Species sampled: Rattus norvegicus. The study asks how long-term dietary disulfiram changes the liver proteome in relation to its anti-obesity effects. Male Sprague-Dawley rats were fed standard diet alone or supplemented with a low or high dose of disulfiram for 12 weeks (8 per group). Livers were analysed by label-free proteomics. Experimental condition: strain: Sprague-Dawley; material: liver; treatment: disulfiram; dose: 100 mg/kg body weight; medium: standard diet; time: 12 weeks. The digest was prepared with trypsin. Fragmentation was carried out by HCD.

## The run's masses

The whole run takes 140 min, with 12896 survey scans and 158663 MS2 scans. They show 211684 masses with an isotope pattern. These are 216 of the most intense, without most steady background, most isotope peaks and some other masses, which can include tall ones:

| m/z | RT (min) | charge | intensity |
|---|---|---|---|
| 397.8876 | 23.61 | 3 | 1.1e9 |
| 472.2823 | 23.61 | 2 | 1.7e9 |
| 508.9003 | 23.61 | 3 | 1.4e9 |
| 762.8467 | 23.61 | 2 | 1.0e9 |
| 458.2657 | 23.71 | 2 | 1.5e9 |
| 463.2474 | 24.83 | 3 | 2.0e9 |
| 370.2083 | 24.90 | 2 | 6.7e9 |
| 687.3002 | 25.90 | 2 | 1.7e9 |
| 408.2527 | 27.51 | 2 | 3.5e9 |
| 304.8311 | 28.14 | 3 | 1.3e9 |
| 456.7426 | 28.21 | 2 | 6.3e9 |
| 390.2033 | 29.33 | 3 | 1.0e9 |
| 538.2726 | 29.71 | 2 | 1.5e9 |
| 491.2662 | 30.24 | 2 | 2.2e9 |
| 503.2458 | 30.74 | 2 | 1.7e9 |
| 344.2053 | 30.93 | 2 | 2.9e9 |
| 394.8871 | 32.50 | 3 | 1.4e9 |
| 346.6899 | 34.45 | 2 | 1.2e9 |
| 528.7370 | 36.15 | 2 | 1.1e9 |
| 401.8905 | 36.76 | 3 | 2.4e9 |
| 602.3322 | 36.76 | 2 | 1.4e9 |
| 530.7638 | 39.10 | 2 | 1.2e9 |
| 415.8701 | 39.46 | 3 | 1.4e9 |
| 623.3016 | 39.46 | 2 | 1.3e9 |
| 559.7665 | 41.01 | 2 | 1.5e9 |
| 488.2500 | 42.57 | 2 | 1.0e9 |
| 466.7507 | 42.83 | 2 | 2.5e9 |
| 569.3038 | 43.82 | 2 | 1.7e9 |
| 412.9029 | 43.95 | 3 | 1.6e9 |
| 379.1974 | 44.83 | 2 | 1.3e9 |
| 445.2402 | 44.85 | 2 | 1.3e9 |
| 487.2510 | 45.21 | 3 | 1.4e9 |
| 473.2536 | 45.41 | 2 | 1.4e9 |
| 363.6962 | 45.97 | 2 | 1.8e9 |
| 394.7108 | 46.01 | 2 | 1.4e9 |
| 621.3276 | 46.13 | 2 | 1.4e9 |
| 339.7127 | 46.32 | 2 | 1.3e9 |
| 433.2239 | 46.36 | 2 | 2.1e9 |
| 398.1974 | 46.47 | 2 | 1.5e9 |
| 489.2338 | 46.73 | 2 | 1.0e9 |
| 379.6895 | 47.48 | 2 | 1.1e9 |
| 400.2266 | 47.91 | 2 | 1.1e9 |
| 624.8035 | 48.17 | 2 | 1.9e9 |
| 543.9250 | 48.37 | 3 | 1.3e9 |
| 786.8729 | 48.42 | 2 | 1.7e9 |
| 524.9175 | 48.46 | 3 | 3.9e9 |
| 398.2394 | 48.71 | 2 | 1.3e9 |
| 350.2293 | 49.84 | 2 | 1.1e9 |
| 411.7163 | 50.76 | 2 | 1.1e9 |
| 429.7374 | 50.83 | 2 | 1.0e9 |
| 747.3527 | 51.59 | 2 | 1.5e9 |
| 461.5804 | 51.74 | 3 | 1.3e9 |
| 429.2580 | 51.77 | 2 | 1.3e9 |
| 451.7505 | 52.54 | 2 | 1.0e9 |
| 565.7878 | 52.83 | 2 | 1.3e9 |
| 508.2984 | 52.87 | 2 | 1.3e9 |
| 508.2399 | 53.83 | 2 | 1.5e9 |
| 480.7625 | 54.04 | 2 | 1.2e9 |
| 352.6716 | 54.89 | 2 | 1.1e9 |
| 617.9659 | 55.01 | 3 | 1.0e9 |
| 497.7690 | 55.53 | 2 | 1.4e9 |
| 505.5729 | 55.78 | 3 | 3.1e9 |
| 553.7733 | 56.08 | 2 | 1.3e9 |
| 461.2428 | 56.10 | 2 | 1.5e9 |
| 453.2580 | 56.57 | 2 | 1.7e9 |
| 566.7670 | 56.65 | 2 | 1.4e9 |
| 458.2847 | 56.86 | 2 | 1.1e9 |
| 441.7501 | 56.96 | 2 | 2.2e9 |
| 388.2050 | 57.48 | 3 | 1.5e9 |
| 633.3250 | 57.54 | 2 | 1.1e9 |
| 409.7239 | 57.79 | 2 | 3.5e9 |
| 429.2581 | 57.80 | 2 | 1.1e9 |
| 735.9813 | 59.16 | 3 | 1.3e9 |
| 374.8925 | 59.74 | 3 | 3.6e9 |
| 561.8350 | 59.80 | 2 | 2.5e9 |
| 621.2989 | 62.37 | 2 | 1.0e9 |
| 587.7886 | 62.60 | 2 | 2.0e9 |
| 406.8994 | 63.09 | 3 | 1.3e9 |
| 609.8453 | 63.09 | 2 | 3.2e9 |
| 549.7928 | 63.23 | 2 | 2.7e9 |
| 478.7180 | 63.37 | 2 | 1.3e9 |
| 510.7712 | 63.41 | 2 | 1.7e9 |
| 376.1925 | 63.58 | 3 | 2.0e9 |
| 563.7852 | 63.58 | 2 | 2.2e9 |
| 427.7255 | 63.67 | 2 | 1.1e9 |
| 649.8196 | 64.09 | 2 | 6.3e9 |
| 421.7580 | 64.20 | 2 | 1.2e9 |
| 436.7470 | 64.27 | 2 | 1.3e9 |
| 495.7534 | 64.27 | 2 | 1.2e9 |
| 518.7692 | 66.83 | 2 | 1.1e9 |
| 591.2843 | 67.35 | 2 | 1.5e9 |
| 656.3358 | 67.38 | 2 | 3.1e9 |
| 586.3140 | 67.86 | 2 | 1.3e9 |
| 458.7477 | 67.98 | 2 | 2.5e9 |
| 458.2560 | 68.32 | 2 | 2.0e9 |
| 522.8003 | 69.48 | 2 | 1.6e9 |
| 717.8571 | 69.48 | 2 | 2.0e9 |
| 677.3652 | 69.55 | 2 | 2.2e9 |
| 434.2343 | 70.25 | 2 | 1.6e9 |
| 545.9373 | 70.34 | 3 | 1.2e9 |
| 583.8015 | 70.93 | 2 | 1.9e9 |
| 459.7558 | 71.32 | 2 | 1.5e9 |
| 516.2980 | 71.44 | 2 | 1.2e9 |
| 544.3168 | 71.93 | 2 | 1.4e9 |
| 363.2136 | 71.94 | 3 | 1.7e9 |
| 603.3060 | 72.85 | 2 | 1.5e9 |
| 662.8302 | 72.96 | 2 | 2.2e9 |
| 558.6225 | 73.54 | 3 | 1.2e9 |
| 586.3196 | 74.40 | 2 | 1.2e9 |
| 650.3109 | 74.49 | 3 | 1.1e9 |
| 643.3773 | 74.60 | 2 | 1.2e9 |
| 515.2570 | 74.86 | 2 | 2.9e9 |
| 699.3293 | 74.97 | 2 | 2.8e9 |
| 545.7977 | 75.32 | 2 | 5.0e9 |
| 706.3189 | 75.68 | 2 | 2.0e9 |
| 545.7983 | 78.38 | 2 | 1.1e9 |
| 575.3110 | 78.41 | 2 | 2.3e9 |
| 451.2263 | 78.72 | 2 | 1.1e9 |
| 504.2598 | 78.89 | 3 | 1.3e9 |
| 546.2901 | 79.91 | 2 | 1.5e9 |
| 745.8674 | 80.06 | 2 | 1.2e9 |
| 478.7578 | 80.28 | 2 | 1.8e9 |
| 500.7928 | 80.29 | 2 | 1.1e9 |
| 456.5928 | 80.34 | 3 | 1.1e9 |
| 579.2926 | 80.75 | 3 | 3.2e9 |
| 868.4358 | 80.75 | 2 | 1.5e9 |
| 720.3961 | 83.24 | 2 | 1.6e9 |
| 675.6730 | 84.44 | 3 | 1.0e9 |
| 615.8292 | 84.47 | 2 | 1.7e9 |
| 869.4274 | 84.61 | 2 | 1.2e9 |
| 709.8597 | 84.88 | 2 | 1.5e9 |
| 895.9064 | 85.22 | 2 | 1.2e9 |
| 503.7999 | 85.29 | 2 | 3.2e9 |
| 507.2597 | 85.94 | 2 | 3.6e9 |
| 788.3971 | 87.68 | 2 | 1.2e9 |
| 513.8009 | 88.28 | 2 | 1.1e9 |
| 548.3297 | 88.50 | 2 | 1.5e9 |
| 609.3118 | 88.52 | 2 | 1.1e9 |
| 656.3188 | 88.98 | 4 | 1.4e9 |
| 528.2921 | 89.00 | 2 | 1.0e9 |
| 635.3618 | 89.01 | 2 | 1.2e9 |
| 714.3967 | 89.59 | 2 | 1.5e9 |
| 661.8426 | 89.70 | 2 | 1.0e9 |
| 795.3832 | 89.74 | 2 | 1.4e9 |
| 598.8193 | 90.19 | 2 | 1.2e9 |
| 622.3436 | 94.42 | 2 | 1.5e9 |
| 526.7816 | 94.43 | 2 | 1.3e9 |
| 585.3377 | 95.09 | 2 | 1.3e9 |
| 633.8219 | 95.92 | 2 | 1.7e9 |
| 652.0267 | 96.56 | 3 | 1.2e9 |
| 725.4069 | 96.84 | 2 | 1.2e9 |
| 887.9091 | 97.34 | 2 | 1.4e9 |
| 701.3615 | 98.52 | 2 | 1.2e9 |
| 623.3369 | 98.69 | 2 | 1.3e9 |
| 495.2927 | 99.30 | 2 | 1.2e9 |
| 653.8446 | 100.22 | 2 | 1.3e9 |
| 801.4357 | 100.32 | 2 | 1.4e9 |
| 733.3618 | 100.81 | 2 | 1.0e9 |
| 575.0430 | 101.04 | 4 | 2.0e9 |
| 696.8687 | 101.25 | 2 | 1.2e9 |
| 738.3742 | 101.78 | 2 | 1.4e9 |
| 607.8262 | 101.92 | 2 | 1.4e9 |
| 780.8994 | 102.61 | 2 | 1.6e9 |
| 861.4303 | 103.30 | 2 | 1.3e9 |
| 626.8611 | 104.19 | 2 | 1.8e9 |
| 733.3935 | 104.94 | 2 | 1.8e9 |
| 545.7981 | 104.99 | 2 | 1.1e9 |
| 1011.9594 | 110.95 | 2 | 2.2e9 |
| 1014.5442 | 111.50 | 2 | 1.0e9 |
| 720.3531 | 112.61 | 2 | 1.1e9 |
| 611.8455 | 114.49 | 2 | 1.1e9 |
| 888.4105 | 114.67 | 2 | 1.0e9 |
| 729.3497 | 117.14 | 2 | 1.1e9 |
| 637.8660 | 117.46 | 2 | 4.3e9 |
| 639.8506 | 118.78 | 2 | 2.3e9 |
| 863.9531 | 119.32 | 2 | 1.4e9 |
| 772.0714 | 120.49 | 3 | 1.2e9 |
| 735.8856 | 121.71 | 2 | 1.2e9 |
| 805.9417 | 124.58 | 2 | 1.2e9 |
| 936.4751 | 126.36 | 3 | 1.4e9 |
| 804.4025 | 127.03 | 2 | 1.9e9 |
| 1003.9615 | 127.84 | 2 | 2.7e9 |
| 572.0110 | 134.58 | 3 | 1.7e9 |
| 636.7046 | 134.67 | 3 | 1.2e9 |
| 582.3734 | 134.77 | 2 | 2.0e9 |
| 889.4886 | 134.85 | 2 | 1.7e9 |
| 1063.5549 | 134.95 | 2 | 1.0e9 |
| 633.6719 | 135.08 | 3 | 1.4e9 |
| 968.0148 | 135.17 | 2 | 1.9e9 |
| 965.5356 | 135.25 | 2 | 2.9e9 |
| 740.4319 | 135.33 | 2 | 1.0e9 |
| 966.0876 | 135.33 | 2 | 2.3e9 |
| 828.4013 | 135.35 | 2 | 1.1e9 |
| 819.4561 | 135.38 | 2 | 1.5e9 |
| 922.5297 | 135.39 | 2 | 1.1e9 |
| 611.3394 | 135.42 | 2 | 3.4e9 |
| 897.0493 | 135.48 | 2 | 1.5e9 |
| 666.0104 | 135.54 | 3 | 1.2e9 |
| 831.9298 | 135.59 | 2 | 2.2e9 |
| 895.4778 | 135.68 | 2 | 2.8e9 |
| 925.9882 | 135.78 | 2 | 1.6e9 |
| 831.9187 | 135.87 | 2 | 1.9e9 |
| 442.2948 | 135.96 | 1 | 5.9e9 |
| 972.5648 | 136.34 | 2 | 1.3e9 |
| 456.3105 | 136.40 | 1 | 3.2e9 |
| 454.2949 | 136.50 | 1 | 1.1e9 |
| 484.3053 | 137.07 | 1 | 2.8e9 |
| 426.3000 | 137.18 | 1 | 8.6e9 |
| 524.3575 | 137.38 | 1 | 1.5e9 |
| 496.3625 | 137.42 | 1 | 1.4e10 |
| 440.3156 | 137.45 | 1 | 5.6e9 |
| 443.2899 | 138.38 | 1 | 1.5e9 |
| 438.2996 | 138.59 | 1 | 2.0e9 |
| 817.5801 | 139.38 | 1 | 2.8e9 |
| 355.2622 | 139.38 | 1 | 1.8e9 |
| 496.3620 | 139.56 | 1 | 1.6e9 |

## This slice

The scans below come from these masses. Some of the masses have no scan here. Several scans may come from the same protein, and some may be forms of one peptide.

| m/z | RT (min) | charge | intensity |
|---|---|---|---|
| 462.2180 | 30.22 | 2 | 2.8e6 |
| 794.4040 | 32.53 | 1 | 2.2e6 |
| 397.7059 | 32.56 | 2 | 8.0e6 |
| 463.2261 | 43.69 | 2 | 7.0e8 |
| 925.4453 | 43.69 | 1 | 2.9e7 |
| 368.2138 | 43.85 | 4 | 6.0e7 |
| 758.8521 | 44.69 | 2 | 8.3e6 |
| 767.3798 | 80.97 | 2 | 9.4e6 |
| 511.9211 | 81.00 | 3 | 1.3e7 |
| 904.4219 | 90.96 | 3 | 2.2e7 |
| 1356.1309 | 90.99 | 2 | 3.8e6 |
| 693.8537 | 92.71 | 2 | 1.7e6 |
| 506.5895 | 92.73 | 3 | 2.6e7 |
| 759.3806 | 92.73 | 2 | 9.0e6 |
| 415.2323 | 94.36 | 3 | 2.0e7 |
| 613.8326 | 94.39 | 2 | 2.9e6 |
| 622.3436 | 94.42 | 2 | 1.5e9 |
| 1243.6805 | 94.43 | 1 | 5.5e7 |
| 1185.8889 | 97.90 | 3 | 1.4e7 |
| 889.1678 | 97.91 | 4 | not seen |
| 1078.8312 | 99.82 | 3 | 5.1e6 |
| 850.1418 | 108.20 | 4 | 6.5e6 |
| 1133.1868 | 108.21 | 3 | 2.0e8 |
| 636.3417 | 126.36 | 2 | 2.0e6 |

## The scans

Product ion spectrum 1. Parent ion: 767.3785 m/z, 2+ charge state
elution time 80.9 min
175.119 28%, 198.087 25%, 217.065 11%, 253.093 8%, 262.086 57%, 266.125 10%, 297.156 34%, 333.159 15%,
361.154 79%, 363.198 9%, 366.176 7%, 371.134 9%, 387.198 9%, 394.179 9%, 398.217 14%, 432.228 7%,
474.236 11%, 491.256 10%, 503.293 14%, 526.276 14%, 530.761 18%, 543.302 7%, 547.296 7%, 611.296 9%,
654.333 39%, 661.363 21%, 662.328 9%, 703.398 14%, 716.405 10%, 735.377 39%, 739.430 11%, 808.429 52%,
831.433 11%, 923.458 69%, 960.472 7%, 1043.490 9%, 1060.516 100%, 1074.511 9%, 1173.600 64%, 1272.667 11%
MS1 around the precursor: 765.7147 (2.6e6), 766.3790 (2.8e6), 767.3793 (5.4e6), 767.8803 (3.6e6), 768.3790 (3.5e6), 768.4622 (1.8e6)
Best match: M(+15.99)NVLHDFGIQSTR, 99%
Source protein: Glucose-6-phosphatase catalytic subunit 1 (G6pc1, P43428)
Interpreted peaks: y9 at 1060.52, b3 at 361.15, y8 at 923.46, y10 at 1173.60, b2 at 262.09, y7 at 808.43, precursor-CH4SO²⁺ at 735.38, b3-CH4SO at 297.16, y1 at 175.12, b2-CH4SO at 198.09, y6 at 661.36, y9²⁺ at 530.76, a3 at 333.16, b4 at 474.24, y11 at 1272.67, y4 at 491.26, b6-CH4SO at 662.33, b5 at 611.30, y3 at 363.20, b9 at 1043.49, int HD at 253.09, b5-CH4SO at 547.30, int LHD at 366.18

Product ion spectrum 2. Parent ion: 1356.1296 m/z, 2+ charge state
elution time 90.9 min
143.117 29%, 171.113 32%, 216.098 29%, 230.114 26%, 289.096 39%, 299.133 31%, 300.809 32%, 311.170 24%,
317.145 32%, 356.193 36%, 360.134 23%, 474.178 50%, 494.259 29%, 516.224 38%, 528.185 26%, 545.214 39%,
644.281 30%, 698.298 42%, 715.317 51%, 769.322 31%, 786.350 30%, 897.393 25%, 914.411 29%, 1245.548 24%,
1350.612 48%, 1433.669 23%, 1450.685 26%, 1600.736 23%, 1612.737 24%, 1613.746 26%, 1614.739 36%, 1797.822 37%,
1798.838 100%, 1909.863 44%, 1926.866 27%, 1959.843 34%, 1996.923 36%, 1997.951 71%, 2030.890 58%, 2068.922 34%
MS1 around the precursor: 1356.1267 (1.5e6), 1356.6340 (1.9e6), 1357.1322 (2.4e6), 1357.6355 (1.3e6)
Best match: AVANC(+57.02)QAAQGQYVHTGSSGAASTQSLF, 90%
Source protein: Fructose-bisphosphate aldolase B (Aldob, P00884)
Interpreted peaks: b7 at 715.32, int ANC(+57.02)Q at 474.18, y14 at 1350.61, b7-NH3 at 698.30, int C(+57.02)Q at 289.10, b5 at 516.22, y18 at 1797.82, b4 at 356.19, y16 2nd isotope at 1614.74, y20 at 1996.92, int STQ at 317.15, b2 at 171.11, b8-NH3 at 769.32, int STQ-H2O at 299.13, b6 at 644.28, b8 at 786.35, a2 at 143.12, int QS at 216.10, b9 at 914.41, y4 at 494.26, int TQ at 230.11, y16 isotope at 1613.75, b9-NH3 at 897.39, y16 at 1612.74, b12-NH3 at 1245.55, int C(+57.02)QA at 360.13

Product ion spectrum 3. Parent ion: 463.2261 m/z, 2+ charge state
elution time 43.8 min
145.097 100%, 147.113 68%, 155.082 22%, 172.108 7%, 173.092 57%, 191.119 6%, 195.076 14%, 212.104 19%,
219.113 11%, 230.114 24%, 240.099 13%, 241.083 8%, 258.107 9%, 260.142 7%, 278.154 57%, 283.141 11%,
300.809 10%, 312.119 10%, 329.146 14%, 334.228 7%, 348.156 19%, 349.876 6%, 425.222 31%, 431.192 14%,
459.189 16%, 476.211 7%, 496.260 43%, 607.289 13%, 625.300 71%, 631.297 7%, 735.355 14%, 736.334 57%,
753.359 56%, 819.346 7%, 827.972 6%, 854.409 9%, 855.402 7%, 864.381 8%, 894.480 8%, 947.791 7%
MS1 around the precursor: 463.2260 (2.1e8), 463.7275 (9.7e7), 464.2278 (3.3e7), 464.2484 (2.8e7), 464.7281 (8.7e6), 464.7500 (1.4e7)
Best match: ATQEAFMK, 99%
Source protein: Fructose-bisphosphate aldolase B (Aldob, P00884)
Interpreted peaks: a2 at 145.10, y5 at 625.30, y1 at 147.11, y2 at 278.15, y6-NH3 at 736.33, b2 at 173.09, y6 at 753.36, y4 at 496.26, y3 at 425.22, int TQ at 230.11, b2-H2O at 155.08, int EAF at 348.16, int TQ-H2O at 212.10, int QEA at 329.15, y6-H2O at 735.36, y5-H2O at 607.29, int QE-H2O at 240.10, b3-H2O at 283.14, int AF at 219.11, int QE at 258.11, y7 at 854.41, y2-H2O at 260.14, int QEAF at 476.21, int AF-CO at 191.12

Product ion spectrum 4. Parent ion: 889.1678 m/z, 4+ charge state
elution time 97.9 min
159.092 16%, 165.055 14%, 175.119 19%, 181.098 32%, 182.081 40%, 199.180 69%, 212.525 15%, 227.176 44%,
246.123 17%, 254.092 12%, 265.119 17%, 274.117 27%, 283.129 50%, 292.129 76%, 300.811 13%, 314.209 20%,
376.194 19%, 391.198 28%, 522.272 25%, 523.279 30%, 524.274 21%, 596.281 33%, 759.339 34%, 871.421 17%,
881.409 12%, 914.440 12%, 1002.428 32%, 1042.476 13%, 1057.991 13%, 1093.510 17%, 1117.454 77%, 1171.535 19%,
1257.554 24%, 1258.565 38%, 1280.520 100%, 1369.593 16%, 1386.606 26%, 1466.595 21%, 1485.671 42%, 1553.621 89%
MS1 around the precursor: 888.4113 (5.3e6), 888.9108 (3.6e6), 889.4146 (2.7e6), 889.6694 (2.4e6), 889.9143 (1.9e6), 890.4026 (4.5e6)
Best match: RAVANC(+57.02)QAAQGQYVHTGSSGAASTQSLFTASYTY, 60%
Source protein: Fructose-bisphosphate aldolase B (Aldob, P00884), if the peptide is right
Interpreted peaks: y2 at 283.13, y1 at 182.08, b22²⁺ at 1093.51, b8 at 871.42, y2-H2O at 265.12, b21²⁺ at 1057.99

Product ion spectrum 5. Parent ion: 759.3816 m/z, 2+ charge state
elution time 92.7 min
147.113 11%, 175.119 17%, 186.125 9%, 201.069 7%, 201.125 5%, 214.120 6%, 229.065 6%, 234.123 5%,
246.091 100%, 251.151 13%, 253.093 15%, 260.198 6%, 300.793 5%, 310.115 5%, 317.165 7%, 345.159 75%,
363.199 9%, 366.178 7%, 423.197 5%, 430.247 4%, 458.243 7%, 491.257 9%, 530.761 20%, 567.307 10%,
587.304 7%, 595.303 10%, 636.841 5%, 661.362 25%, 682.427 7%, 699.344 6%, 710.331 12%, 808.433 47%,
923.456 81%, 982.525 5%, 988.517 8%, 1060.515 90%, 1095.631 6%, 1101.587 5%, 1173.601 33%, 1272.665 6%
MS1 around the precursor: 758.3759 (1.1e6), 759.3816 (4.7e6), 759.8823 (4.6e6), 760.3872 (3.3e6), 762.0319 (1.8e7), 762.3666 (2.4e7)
Against scan 1, this peptide measures about 15.99 Da lighter. The peaks in common include scan 1's y4, y6, y7, y8, y9, y9²⁺, y10 and y11. Moved by the same mass: scan 1's b2 to 246.09, b3 to 345.16, b4 to 458.24, b5 to 595.30.
Best match: MNVLHDFGIQSTR, 99%
Source protein: Glucose-6-phosphatase catalytic subunit 1 (G6pc1, P43428)
Interpreted peaks: b2 at 246.09, y9 at 1060.52, y8 at 923.46, b3 at 345.16, y7 at 808.43, y10 at 1173.60, y6 at 661.36, y9²⁺ at 530.76, y1 at 175.12, int HD at 253.09, int LH at 251.15, b6 at 710.33, a5 at 567.31, b5 at 595.30, int NV-CO at 186.13, y3 at 363.20, y4 at 491.26, a3 at 317.17, y10²⁺ at 587.30, int LHD at 366.18, b4 at 458.24, b2-NH3 at 229.07, y11 at 1272.67, int NV at 214.12, y11²⁺ at 636.84, a4 at 430.25

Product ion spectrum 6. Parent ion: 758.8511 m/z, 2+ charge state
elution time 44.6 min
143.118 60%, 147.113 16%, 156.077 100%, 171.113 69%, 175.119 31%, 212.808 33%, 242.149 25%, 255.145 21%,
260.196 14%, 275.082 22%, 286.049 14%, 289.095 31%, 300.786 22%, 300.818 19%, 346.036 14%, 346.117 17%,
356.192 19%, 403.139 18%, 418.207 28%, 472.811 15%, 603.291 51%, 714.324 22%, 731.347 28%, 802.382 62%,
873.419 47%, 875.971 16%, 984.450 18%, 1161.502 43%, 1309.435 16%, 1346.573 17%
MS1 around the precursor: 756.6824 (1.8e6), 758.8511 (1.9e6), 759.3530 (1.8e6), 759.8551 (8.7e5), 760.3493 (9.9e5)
Against scan 2, the neutral mass is about 1194.56 Da lighter. The peaks in common include scan 2's b2 and b4. Shifted by that mass: scan 2's y20 to 802.38 (y7 here).
Best match: AVANC(+57.02)QAAQGQYVH, 99%
Source protein: Fructose-bisphosphate aldolase B (Aldob, P00884)
Interpreted peaks: y1 at 156.08, b2 at 171.11, y7 at 802.38, a2 at 143.12, y5 at 603.29, y8 at 873.42, y10 at 1161.50, int C(+57.02)Q at 289.10, y6 at 731.35, y3 at 418.21, b3 at 242.15, y6-NH3 at 714.32, int NC(+57.02) at 275.08, y2 at 255.15, b4 at 356.19, y9-NH3 at 984.45, int NC(+57.02)Q at 403.14, int ANC(+57.02) at 346.12

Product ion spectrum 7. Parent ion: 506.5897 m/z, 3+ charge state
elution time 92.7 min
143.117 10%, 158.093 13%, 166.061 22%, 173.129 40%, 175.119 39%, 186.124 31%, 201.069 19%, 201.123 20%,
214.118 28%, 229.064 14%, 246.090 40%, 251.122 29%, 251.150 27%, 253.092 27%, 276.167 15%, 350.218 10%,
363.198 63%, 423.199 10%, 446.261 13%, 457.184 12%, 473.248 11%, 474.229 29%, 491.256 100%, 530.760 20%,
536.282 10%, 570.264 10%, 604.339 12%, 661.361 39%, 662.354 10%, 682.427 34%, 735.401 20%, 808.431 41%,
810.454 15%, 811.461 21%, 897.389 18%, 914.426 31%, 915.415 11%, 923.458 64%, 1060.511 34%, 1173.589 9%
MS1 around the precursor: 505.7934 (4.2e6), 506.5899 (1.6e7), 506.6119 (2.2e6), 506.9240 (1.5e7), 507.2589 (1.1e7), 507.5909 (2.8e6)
The same neutral mass as scan 5, at another charge and at about the same time. Recurring here: scan 5's y3, y4, y6, y7, y8, y9, y9²⁺ and y10.
Best match: MNVLHDFGIQSTR, 99%
Source protein: Glucose-6-phosphatase catalytic subunit 1 (G6pc1, P43428)
Interpreted peaks: y4 at 491.26, y8 at 923.46, y3 at 363.20, y7 at 808.43, b2 at 246.09, y1 at 175.12, y6 at 661.36, y9 at 1060.51, b8 at 914.43, int NV-CO at 186.12, y4-NH3 at 474.23, int NV at 214.12, int LH at 251.15, int HD at 253.09, y9²⁺ at 530.76, b8-NH3 at 897.39, y2 at 276.17, b2-NH3 at 229.06, y1-NH3 at 158.09, y5 at 604.34, int HDFG at 457.18, y4-H2O at 473.25, int VLH at 350.22, y10 at 1173.59

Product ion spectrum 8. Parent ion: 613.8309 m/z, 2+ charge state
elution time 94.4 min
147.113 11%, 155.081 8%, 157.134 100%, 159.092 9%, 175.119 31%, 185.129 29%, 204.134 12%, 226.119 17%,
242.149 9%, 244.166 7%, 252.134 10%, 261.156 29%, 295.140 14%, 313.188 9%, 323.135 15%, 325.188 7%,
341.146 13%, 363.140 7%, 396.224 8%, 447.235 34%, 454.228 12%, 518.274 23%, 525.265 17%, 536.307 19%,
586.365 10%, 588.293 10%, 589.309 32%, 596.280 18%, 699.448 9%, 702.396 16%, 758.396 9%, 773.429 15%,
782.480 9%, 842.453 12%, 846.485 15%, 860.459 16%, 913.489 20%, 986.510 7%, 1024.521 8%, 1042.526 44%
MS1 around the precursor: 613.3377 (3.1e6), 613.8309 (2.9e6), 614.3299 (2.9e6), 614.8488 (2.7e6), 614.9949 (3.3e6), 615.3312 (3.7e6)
Best match: ALQ(-17.03)ASALAAWGGK, 60%
Source protein: Fructose-bisphosphate aldolase B (Aldob, P00884), if the peptide is right
Interpreted peaks: a2 at 157.13, y11 at 1042.53, y4 at 447.24, y6 at 589.31, b2 at 185.13, y3 at 261.16, y5 at 518.27, y10-H2O at 913.49, b6 at 525.27, y9 at 860.46, y7 at 702.40, y8 at 773.43, int Q(-17.03)ASA at 341.15, y2 at 204.13, y9-H2O at 842.45, b5 at 454.23, y1 at 147.11, imm(W) at 159.09, y11-H2O at 1024.52

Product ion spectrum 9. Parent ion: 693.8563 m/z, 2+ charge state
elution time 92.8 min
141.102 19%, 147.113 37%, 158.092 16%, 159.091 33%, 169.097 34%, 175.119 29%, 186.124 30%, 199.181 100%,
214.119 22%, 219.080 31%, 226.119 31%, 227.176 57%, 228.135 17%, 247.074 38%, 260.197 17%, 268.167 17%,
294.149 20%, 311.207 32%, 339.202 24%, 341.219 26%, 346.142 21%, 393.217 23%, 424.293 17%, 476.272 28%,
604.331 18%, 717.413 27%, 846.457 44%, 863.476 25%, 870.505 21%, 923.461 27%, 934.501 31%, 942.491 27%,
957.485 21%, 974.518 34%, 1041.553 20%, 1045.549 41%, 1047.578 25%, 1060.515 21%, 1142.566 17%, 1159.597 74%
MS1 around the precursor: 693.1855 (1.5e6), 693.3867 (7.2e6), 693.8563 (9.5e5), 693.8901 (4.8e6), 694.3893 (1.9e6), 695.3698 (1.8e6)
Compared with scan 7, the neutral mass is about 131.05 Da lighter. The two peak together, so the shorter may have broken off the longer in the ion source. Recurring here: scan 7's y1, y8 and y9.
Best match: NVLHDFGIQSTR, 75%
Source protein: Glucose-6-phosphatase catalytic subunit 1 (G6pc1, P43428), if the peptide is right
Interpreted peaks: a2 at 186.12, y1 at 175.12, y8 at 923.46, b2 at 214.12, y9 at 1060.52, y1-NH3 at 158.09

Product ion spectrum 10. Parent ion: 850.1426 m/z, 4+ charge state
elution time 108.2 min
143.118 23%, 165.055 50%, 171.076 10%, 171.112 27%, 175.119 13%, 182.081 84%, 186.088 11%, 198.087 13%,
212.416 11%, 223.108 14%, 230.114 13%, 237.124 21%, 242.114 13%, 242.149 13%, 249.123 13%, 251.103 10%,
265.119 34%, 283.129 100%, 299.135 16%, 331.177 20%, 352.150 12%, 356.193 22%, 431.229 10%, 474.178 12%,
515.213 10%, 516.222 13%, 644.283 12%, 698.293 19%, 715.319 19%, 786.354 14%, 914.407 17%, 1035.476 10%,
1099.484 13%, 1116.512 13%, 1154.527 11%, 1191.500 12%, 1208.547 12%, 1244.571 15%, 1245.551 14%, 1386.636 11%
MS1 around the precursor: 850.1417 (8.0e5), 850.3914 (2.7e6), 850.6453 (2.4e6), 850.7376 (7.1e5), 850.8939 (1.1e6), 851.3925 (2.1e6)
Relative to scan 2, the neutral mass is about 686.30 Da heavier. Shared peaks include that scan's b2, b4, b5, b6, b7, b8 and b9.
Best match: AVANC(+57.02)QAAQGQYVHTGSSGAASTQSLFTASYTY, 90%
Source protein: Fructose-bisphosphate aldolase B (Aldob, P00884)
Interpreted peaks: y2 at 283.13, y1 at 182.08, y2-H2O at 265.12, b2 at 171.11, a2 at 143.12, b4 at 356.19, b7-NH3 at 698.29, b7 at 715.32, b9 at 914.41, b8 at 786.35, int SY-CO at 223.11, b12-NH3 at 1245.55, b11 at 1099.48, int TQ at 230.11, int FT at 249.12, b5 at 516.22, b3 at 242.15, int ANC(+57.02)Q at 474.18, int SYT at 352.15, b25-NH3²⁺ at 1208.55, b6 at 644.28, int AN at 186.09, y4-H2O at 515.21, int SY at 251.10

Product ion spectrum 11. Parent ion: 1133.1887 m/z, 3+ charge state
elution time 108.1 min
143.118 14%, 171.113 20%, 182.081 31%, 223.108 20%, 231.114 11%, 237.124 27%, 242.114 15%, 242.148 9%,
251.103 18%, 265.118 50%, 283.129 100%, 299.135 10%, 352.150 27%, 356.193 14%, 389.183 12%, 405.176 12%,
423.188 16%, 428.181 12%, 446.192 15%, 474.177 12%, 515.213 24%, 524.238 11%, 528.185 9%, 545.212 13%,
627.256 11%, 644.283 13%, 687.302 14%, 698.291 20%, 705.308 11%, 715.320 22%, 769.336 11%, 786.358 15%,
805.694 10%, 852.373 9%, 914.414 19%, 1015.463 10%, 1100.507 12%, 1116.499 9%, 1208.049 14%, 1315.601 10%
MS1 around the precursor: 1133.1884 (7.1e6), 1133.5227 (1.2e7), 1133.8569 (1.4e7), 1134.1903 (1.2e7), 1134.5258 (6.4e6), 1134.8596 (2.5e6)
The same neutral mass as scan 10, at another charge and at about the same time. Shared peaks include that scan's b3, b4, b6, b7, b8, b9, y1 and y2.
Best match: AVANC(+57.02)QAAQGQYVHTGSSGAASTQSLFTASYTY, 90%
Source protein: Fructose-bisphosphate aldolase B (Aldob, P00884)
Interpreted peaks: y2 at 283.13, y2-H2O at 265.12, y1 at 182.08, int SYT at 352.15, y4-H2O at 515.21, b7 at 715.32, b7-NH3 at 698.29, int SY-CO at 223.11, b2 at 171.11, b9 at 914.41, int SY at 251.10, int TASY at 423.19, b8 at 786.36, y3 at 446.19, y6-H2O at 687.30, a2 at 143.12, b4 at 356.19, b25-H2O²⁺ at 1208.05, b6 at 644.28, y3-H2O at 428.18, int ANC(+57.02)Q at 474.18, y6 at 705.31, b6-NH3 at 627.26, b8-NH3 at 769.34, b21²⁺ at 1015.46, y7 at 852.37, b3 at 242.15

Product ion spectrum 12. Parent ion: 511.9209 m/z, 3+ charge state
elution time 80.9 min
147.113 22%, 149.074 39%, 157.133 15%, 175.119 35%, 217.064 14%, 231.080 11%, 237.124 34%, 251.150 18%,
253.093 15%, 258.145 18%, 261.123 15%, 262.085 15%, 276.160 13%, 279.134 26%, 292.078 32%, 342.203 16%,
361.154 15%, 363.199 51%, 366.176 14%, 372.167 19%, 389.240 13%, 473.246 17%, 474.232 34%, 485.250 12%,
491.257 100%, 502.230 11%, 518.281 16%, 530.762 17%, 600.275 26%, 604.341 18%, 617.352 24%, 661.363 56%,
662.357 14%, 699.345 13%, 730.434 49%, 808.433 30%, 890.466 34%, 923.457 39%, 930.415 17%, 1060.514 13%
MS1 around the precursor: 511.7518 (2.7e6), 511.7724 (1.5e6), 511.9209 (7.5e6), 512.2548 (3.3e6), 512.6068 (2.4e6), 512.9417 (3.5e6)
Same neutral mass as scan 1, in a different charge state and at about the same time. Recurring here: scan 1's y1, y3, y4, y6, y7, y8, y9 and y9²⁺.
Best match: M(+15.99)NVLHDFGIQSTR, 99%
Source protein: Glucose-6-phosphatase catalytic subunit 1 (G6pc1, P43428)
Interpreted peaks: y4 at 491.26, y6 at 661.36, y3 at 363.20, y8 at 923.46, y1 at 175.12, y4-H2O²⁺ at 237.12, y7 at 808.43, y5 at 604.34, int LH at 251.15, y9²⁺ at 530.76, b8 at 930.42, y4-H2O at 473.25, b3 at 361.15, int HD at 253.09, b2 at 262.09, int LHD at 366.18, y9 at 1060.51
Likely co-fragmented peptide: MC(+57.02)LVEIEK/2 at m/z 511.26, with y1 at 147.11, b2 at 292.08, y3 at 389.24, y4 at 518.28, y5 at 617.35, y6 at 730.43, y7 at 890.47

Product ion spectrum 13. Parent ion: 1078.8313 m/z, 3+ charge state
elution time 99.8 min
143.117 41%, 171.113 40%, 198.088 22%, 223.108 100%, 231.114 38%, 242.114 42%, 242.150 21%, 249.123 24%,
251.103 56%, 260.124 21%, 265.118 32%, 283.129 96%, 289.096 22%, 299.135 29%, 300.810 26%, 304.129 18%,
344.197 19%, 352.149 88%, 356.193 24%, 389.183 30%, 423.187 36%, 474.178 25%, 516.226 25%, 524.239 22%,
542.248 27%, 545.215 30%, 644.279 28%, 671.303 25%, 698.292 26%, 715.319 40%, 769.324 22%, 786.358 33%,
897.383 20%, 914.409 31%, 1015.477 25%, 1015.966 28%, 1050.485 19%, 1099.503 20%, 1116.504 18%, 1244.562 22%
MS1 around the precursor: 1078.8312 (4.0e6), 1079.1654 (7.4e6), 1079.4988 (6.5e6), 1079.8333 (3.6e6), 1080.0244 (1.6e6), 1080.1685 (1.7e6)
Relative to scan 10, the neutral mass is about 163.07 Da lighter. Shared peaks include that scan's b3, b4, b5, b6, b7, b8, b9 and b11.
Best match: AVANC(+57.02)QAAQGQYVHTGSSGAASTQSLFTASYT, 90%
Source protein: Fructose-bisphosphate aldolase B (Aldob, P00884)
Interpreted peaks: int SY-CO at 223.11, y2 at 283.13, y3-H2O at 352.15, int SY at 251.10, int AST-H2O at 242.11, a2 at 143.12, b2 at 171.11, b7 at 715.32, int FT-H2O at 231.11, y4-H2O at 423.19, b8 at 786.36, y2-H2O at 265.12, b9 at 914.41, b6 at 644.28, y5 at 542.25, b7-NH3 at 698.29, b21²⁺ at 1015.48, b5 at 516.23, int ANC(+57.02)Q at 474.18, y6-H2O at 671.30, int FT at 249.12, b4 at 356.19, y5-H2O at 524.24, int C(+57.02)Q at 289.10, b8-NH3 at 769.32, b12-H2O at 1244.56, int AST at 260.12, b3 at 242.15, b9-NH3 at 897.38, b11 at 1099.50

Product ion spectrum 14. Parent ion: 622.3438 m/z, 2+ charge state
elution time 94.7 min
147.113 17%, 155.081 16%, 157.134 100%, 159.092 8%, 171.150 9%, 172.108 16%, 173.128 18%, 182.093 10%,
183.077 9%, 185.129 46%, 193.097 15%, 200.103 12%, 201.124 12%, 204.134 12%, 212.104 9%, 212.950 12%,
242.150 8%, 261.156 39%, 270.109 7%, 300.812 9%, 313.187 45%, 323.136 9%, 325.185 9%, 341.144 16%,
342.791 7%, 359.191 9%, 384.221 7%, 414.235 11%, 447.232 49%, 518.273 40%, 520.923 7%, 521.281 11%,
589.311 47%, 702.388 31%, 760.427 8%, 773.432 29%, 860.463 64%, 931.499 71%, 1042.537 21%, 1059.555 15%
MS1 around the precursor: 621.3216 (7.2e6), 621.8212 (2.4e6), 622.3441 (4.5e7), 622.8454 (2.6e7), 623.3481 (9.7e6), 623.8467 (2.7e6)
Best match: ALQASALAAWGGK, 99%
Source protein: Fructose-bisphosphate aldolase B (Aldob, P00884)
Interpreted peaks: a2 at 157.13, y10 at 931.50, y9 at 860.46, y4 at 447.23, y6 at 589.31, b2 at 185.13, b3 at 313.19, y5 at 518.27, y3 at 261.16, y7 at 702.39, y8 at 773.43, y11-NH3 at 1042.54, y1 at 147.11, int QA-CO at 172.11, y11 at 1059.56, int QA at 200.10, y2 at 204.13, y11-H2O²⁺ at 521.28, int LQ at 242.15, imm(W) at 159.09, b4 at 384.22

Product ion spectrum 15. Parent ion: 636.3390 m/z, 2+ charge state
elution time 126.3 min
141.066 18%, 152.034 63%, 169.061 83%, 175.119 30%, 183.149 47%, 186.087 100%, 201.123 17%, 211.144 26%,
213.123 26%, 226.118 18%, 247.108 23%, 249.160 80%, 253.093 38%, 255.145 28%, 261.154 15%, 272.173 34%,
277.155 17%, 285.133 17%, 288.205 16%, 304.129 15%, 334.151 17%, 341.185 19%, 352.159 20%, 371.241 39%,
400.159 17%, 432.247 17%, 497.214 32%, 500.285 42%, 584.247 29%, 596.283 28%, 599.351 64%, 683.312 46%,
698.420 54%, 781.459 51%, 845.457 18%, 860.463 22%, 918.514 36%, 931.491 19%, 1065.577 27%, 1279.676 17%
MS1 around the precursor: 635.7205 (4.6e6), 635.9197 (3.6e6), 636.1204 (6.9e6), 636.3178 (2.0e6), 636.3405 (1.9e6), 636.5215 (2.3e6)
Best match: unidentified

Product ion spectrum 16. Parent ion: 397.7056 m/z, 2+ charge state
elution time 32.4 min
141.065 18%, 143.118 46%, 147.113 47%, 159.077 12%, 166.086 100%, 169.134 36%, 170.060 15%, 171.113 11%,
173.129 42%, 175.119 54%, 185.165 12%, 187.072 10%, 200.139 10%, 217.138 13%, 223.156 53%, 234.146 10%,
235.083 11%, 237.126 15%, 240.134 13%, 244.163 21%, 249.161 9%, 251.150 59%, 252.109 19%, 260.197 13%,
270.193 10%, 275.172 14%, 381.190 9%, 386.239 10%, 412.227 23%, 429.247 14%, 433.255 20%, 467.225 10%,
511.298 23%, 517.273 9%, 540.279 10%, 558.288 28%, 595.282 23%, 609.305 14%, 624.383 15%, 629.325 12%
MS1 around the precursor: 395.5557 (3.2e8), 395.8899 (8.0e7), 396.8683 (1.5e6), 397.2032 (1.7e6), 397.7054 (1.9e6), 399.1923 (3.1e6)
Best match: KATQEAF, 90%
Source protein: Fructose-bisphosphate aldolase B (Aldob, P00884)
Interpreted peaks: y1 at 166.09, b5 at 558.29, y2 at 237.13, b4 at 429.25, b6 at 629.33, b5-H2O at 540.28, b2 at 200.14

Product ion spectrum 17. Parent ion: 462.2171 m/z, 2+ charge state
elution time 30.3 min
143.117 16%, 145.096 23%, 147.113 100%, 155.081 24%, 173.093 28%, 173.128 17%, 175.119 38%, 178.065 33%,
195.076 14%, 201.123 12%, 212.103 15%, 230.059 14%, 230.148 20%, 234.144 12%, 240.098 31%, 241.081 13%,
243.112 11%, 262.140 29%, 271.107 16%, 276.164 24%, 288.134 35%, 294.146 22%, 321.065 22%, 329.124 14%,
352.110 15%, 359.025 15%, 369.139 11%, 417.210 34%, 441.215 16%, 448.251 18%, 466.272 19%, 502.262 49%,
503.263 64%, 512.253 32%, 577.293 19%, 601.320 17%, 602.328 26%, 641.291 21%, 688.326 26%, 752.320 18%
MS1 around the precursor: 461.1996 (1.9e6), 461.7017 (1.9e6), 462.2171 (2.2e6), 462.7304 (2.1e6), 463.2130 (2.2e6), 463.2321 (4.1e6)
Best match: AT(-18.01)QEAFM(+15.99)K, 85%
Source protein: Fructose-bisphosphate aldolase B (Aldob, P00884)
Interpreted peaks: y1 at 147.11, y4 at 512.25, b2 at 155.08, y2 at 294.15, y5 at 641.29, y2-CH4SO at 230.15, y5-CH4SO at 577.29, y4-CH4SO at 448.25, y6-NH3 at 752.32, y3 at 441.22

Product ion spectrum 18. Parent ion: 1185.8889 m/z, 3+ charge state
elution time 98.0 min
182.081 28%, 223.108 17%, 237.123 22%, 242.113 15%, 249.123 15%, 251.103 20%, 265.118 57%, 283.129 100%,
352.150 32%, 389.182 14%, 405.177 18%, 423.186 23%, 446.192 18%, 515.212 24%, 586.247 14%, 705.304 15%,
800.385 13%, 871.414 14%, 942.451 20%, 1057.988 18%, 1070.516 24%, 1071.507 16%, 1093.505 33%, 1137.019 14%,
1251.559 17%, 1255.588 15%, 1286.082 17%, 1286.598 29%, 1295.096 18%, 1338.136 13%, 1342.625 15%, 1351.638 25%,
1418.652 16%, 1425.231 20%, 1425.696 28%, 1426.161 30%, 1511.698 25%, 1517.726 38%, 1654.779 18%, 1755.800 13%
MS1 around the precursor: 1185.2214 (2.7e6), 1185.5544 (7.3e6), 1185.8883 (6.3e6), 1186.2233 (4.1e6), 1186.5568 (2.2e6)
Best match: RAVANC(+57.02)QAAQGQYVHTGSSGAASTQSLFTASYTY with an M+2 precursor, 99%
Source protein: Fructose-bisphosphate aldolase B (Aldob, P00884)
Interpreted peaks: y2 at 283.13, y2-H2O at 265.12, b14 at 1517.73, b22²⁺ at 1093.51, int SYT at 352.15, b26-NH3²⁺ at 1286.60, y1 at 182.08, b27²⁺ at 1351.64, b10 at 1070.52, y4-H2O at 515.21, int TASY at 423.19, int SY at 251.10, b9 at 942.45, b26²⁺ at 1295.10, b15 at 1654.78, b21²⁺ at 1057.99, y3 at 446.19, int SY-CO at 223.11, b25²⁺ at 1251.56, b26-H2O²⁺ at 1286.08, b13 at 1418.65, b27-H2O²⁺ at 1342.63, int FT at 249.12, y6 at 705.30, b12 at 1255.59, y5-H2O at 586.25, b8 at 871.41, b23²⁺ at 1137.02, b16 at 1755.80, b7 at 800.39

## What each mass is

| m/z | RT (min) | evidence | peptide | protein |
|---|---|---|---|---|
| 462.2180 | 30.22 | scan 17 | AT(-18.01)QEAFM(+15.99)K | Aldob |
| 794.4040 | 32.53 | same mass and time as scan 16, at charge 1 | KATQEAF | Aldob |
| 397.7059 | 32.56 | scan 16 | KATQEAF | Aldob |
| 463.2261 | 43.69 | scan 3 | ATQEAFMK | Aldob |
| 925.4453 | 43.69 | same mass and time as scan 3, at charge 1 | ATQEAFMK | Aldob |
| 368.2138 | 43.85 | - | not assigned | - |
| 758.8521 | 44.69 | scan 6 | AVANC(+57.02)QAAQGQYVH | Aldob |
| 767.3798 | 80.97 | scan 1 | M(+15.99)NVLHDFGIQSTR | G6pc1 |
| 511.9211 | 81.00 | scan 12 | M(+15.99)NVLHDFGIQSTR | G6pc1 |
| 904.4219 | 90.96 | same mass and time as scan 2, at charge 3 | AVANC(+57.02)QAAQGQYVHTGSSGAASTQSLF | Aldob |
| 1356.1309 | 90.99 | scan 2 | AVANC(+57.02)QAAQGQYVHTGSSGAASTQSLF | Aldob |
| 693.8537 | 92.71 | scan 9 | NVLHDFGIQSTR (uncertain) | G6pc1, if the peptide is right |
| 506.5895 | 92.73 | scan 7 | MNVLHDFGIQSTR | G6pc1 |
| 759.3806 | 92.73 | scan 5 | MNVLHDFGIQSTR | G6pc1 |
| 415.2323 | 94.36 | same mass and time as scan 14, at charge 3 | ALQASALAAWGGK | Aldob |
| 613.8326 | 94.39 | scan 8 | ALQ(-17.03)ASALAAWGGK (uncertain) | Aldob, if the peptide is right |
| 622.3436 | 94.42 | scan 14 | ALQASALAAWGGK | Aldob |
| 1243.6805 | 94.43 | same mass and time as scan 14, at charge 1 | ALQASALAAWGGK | Aldob |
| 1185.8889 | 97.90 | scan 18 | RAVANC(+57.02)QAAQGQYVHTGSSGAASTQSLFTASYTY with an M+2 precursor | Aldob |
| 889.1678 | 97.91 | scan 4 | RAVANC(+57.02)QAAQGQYVHTGSSGAASTQSLFTASYTY (uncertain) | Aldob, if the peptide is right |
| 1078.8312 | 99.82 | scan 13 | AVANC(+57.02)QAAQGQYVHTGSSGAASTQSLFTASYT | Aldob |
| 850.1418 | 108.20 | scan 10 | AVANC(+57.02)QAAQGQYVHTGSSGAASTQSLFTASYTY | Aldob |
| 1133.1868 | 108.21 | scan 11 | AVANC(+57.02)QAAQGQYVHTGSSGAASTQSLFTASYTY | Aldob |
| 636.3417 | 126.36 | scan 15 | not assigned | - |

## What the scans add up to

- Scans 2, 3, 6, 10, 11, 13, 14, 16, 17 and 18: 8 peptides of Fructose-bisphosphate aldolase B (Aldob, P00884). These scans cover residues 305-317 and 322-364 of its 364 residues. Scans 4 and 8 may belong here too.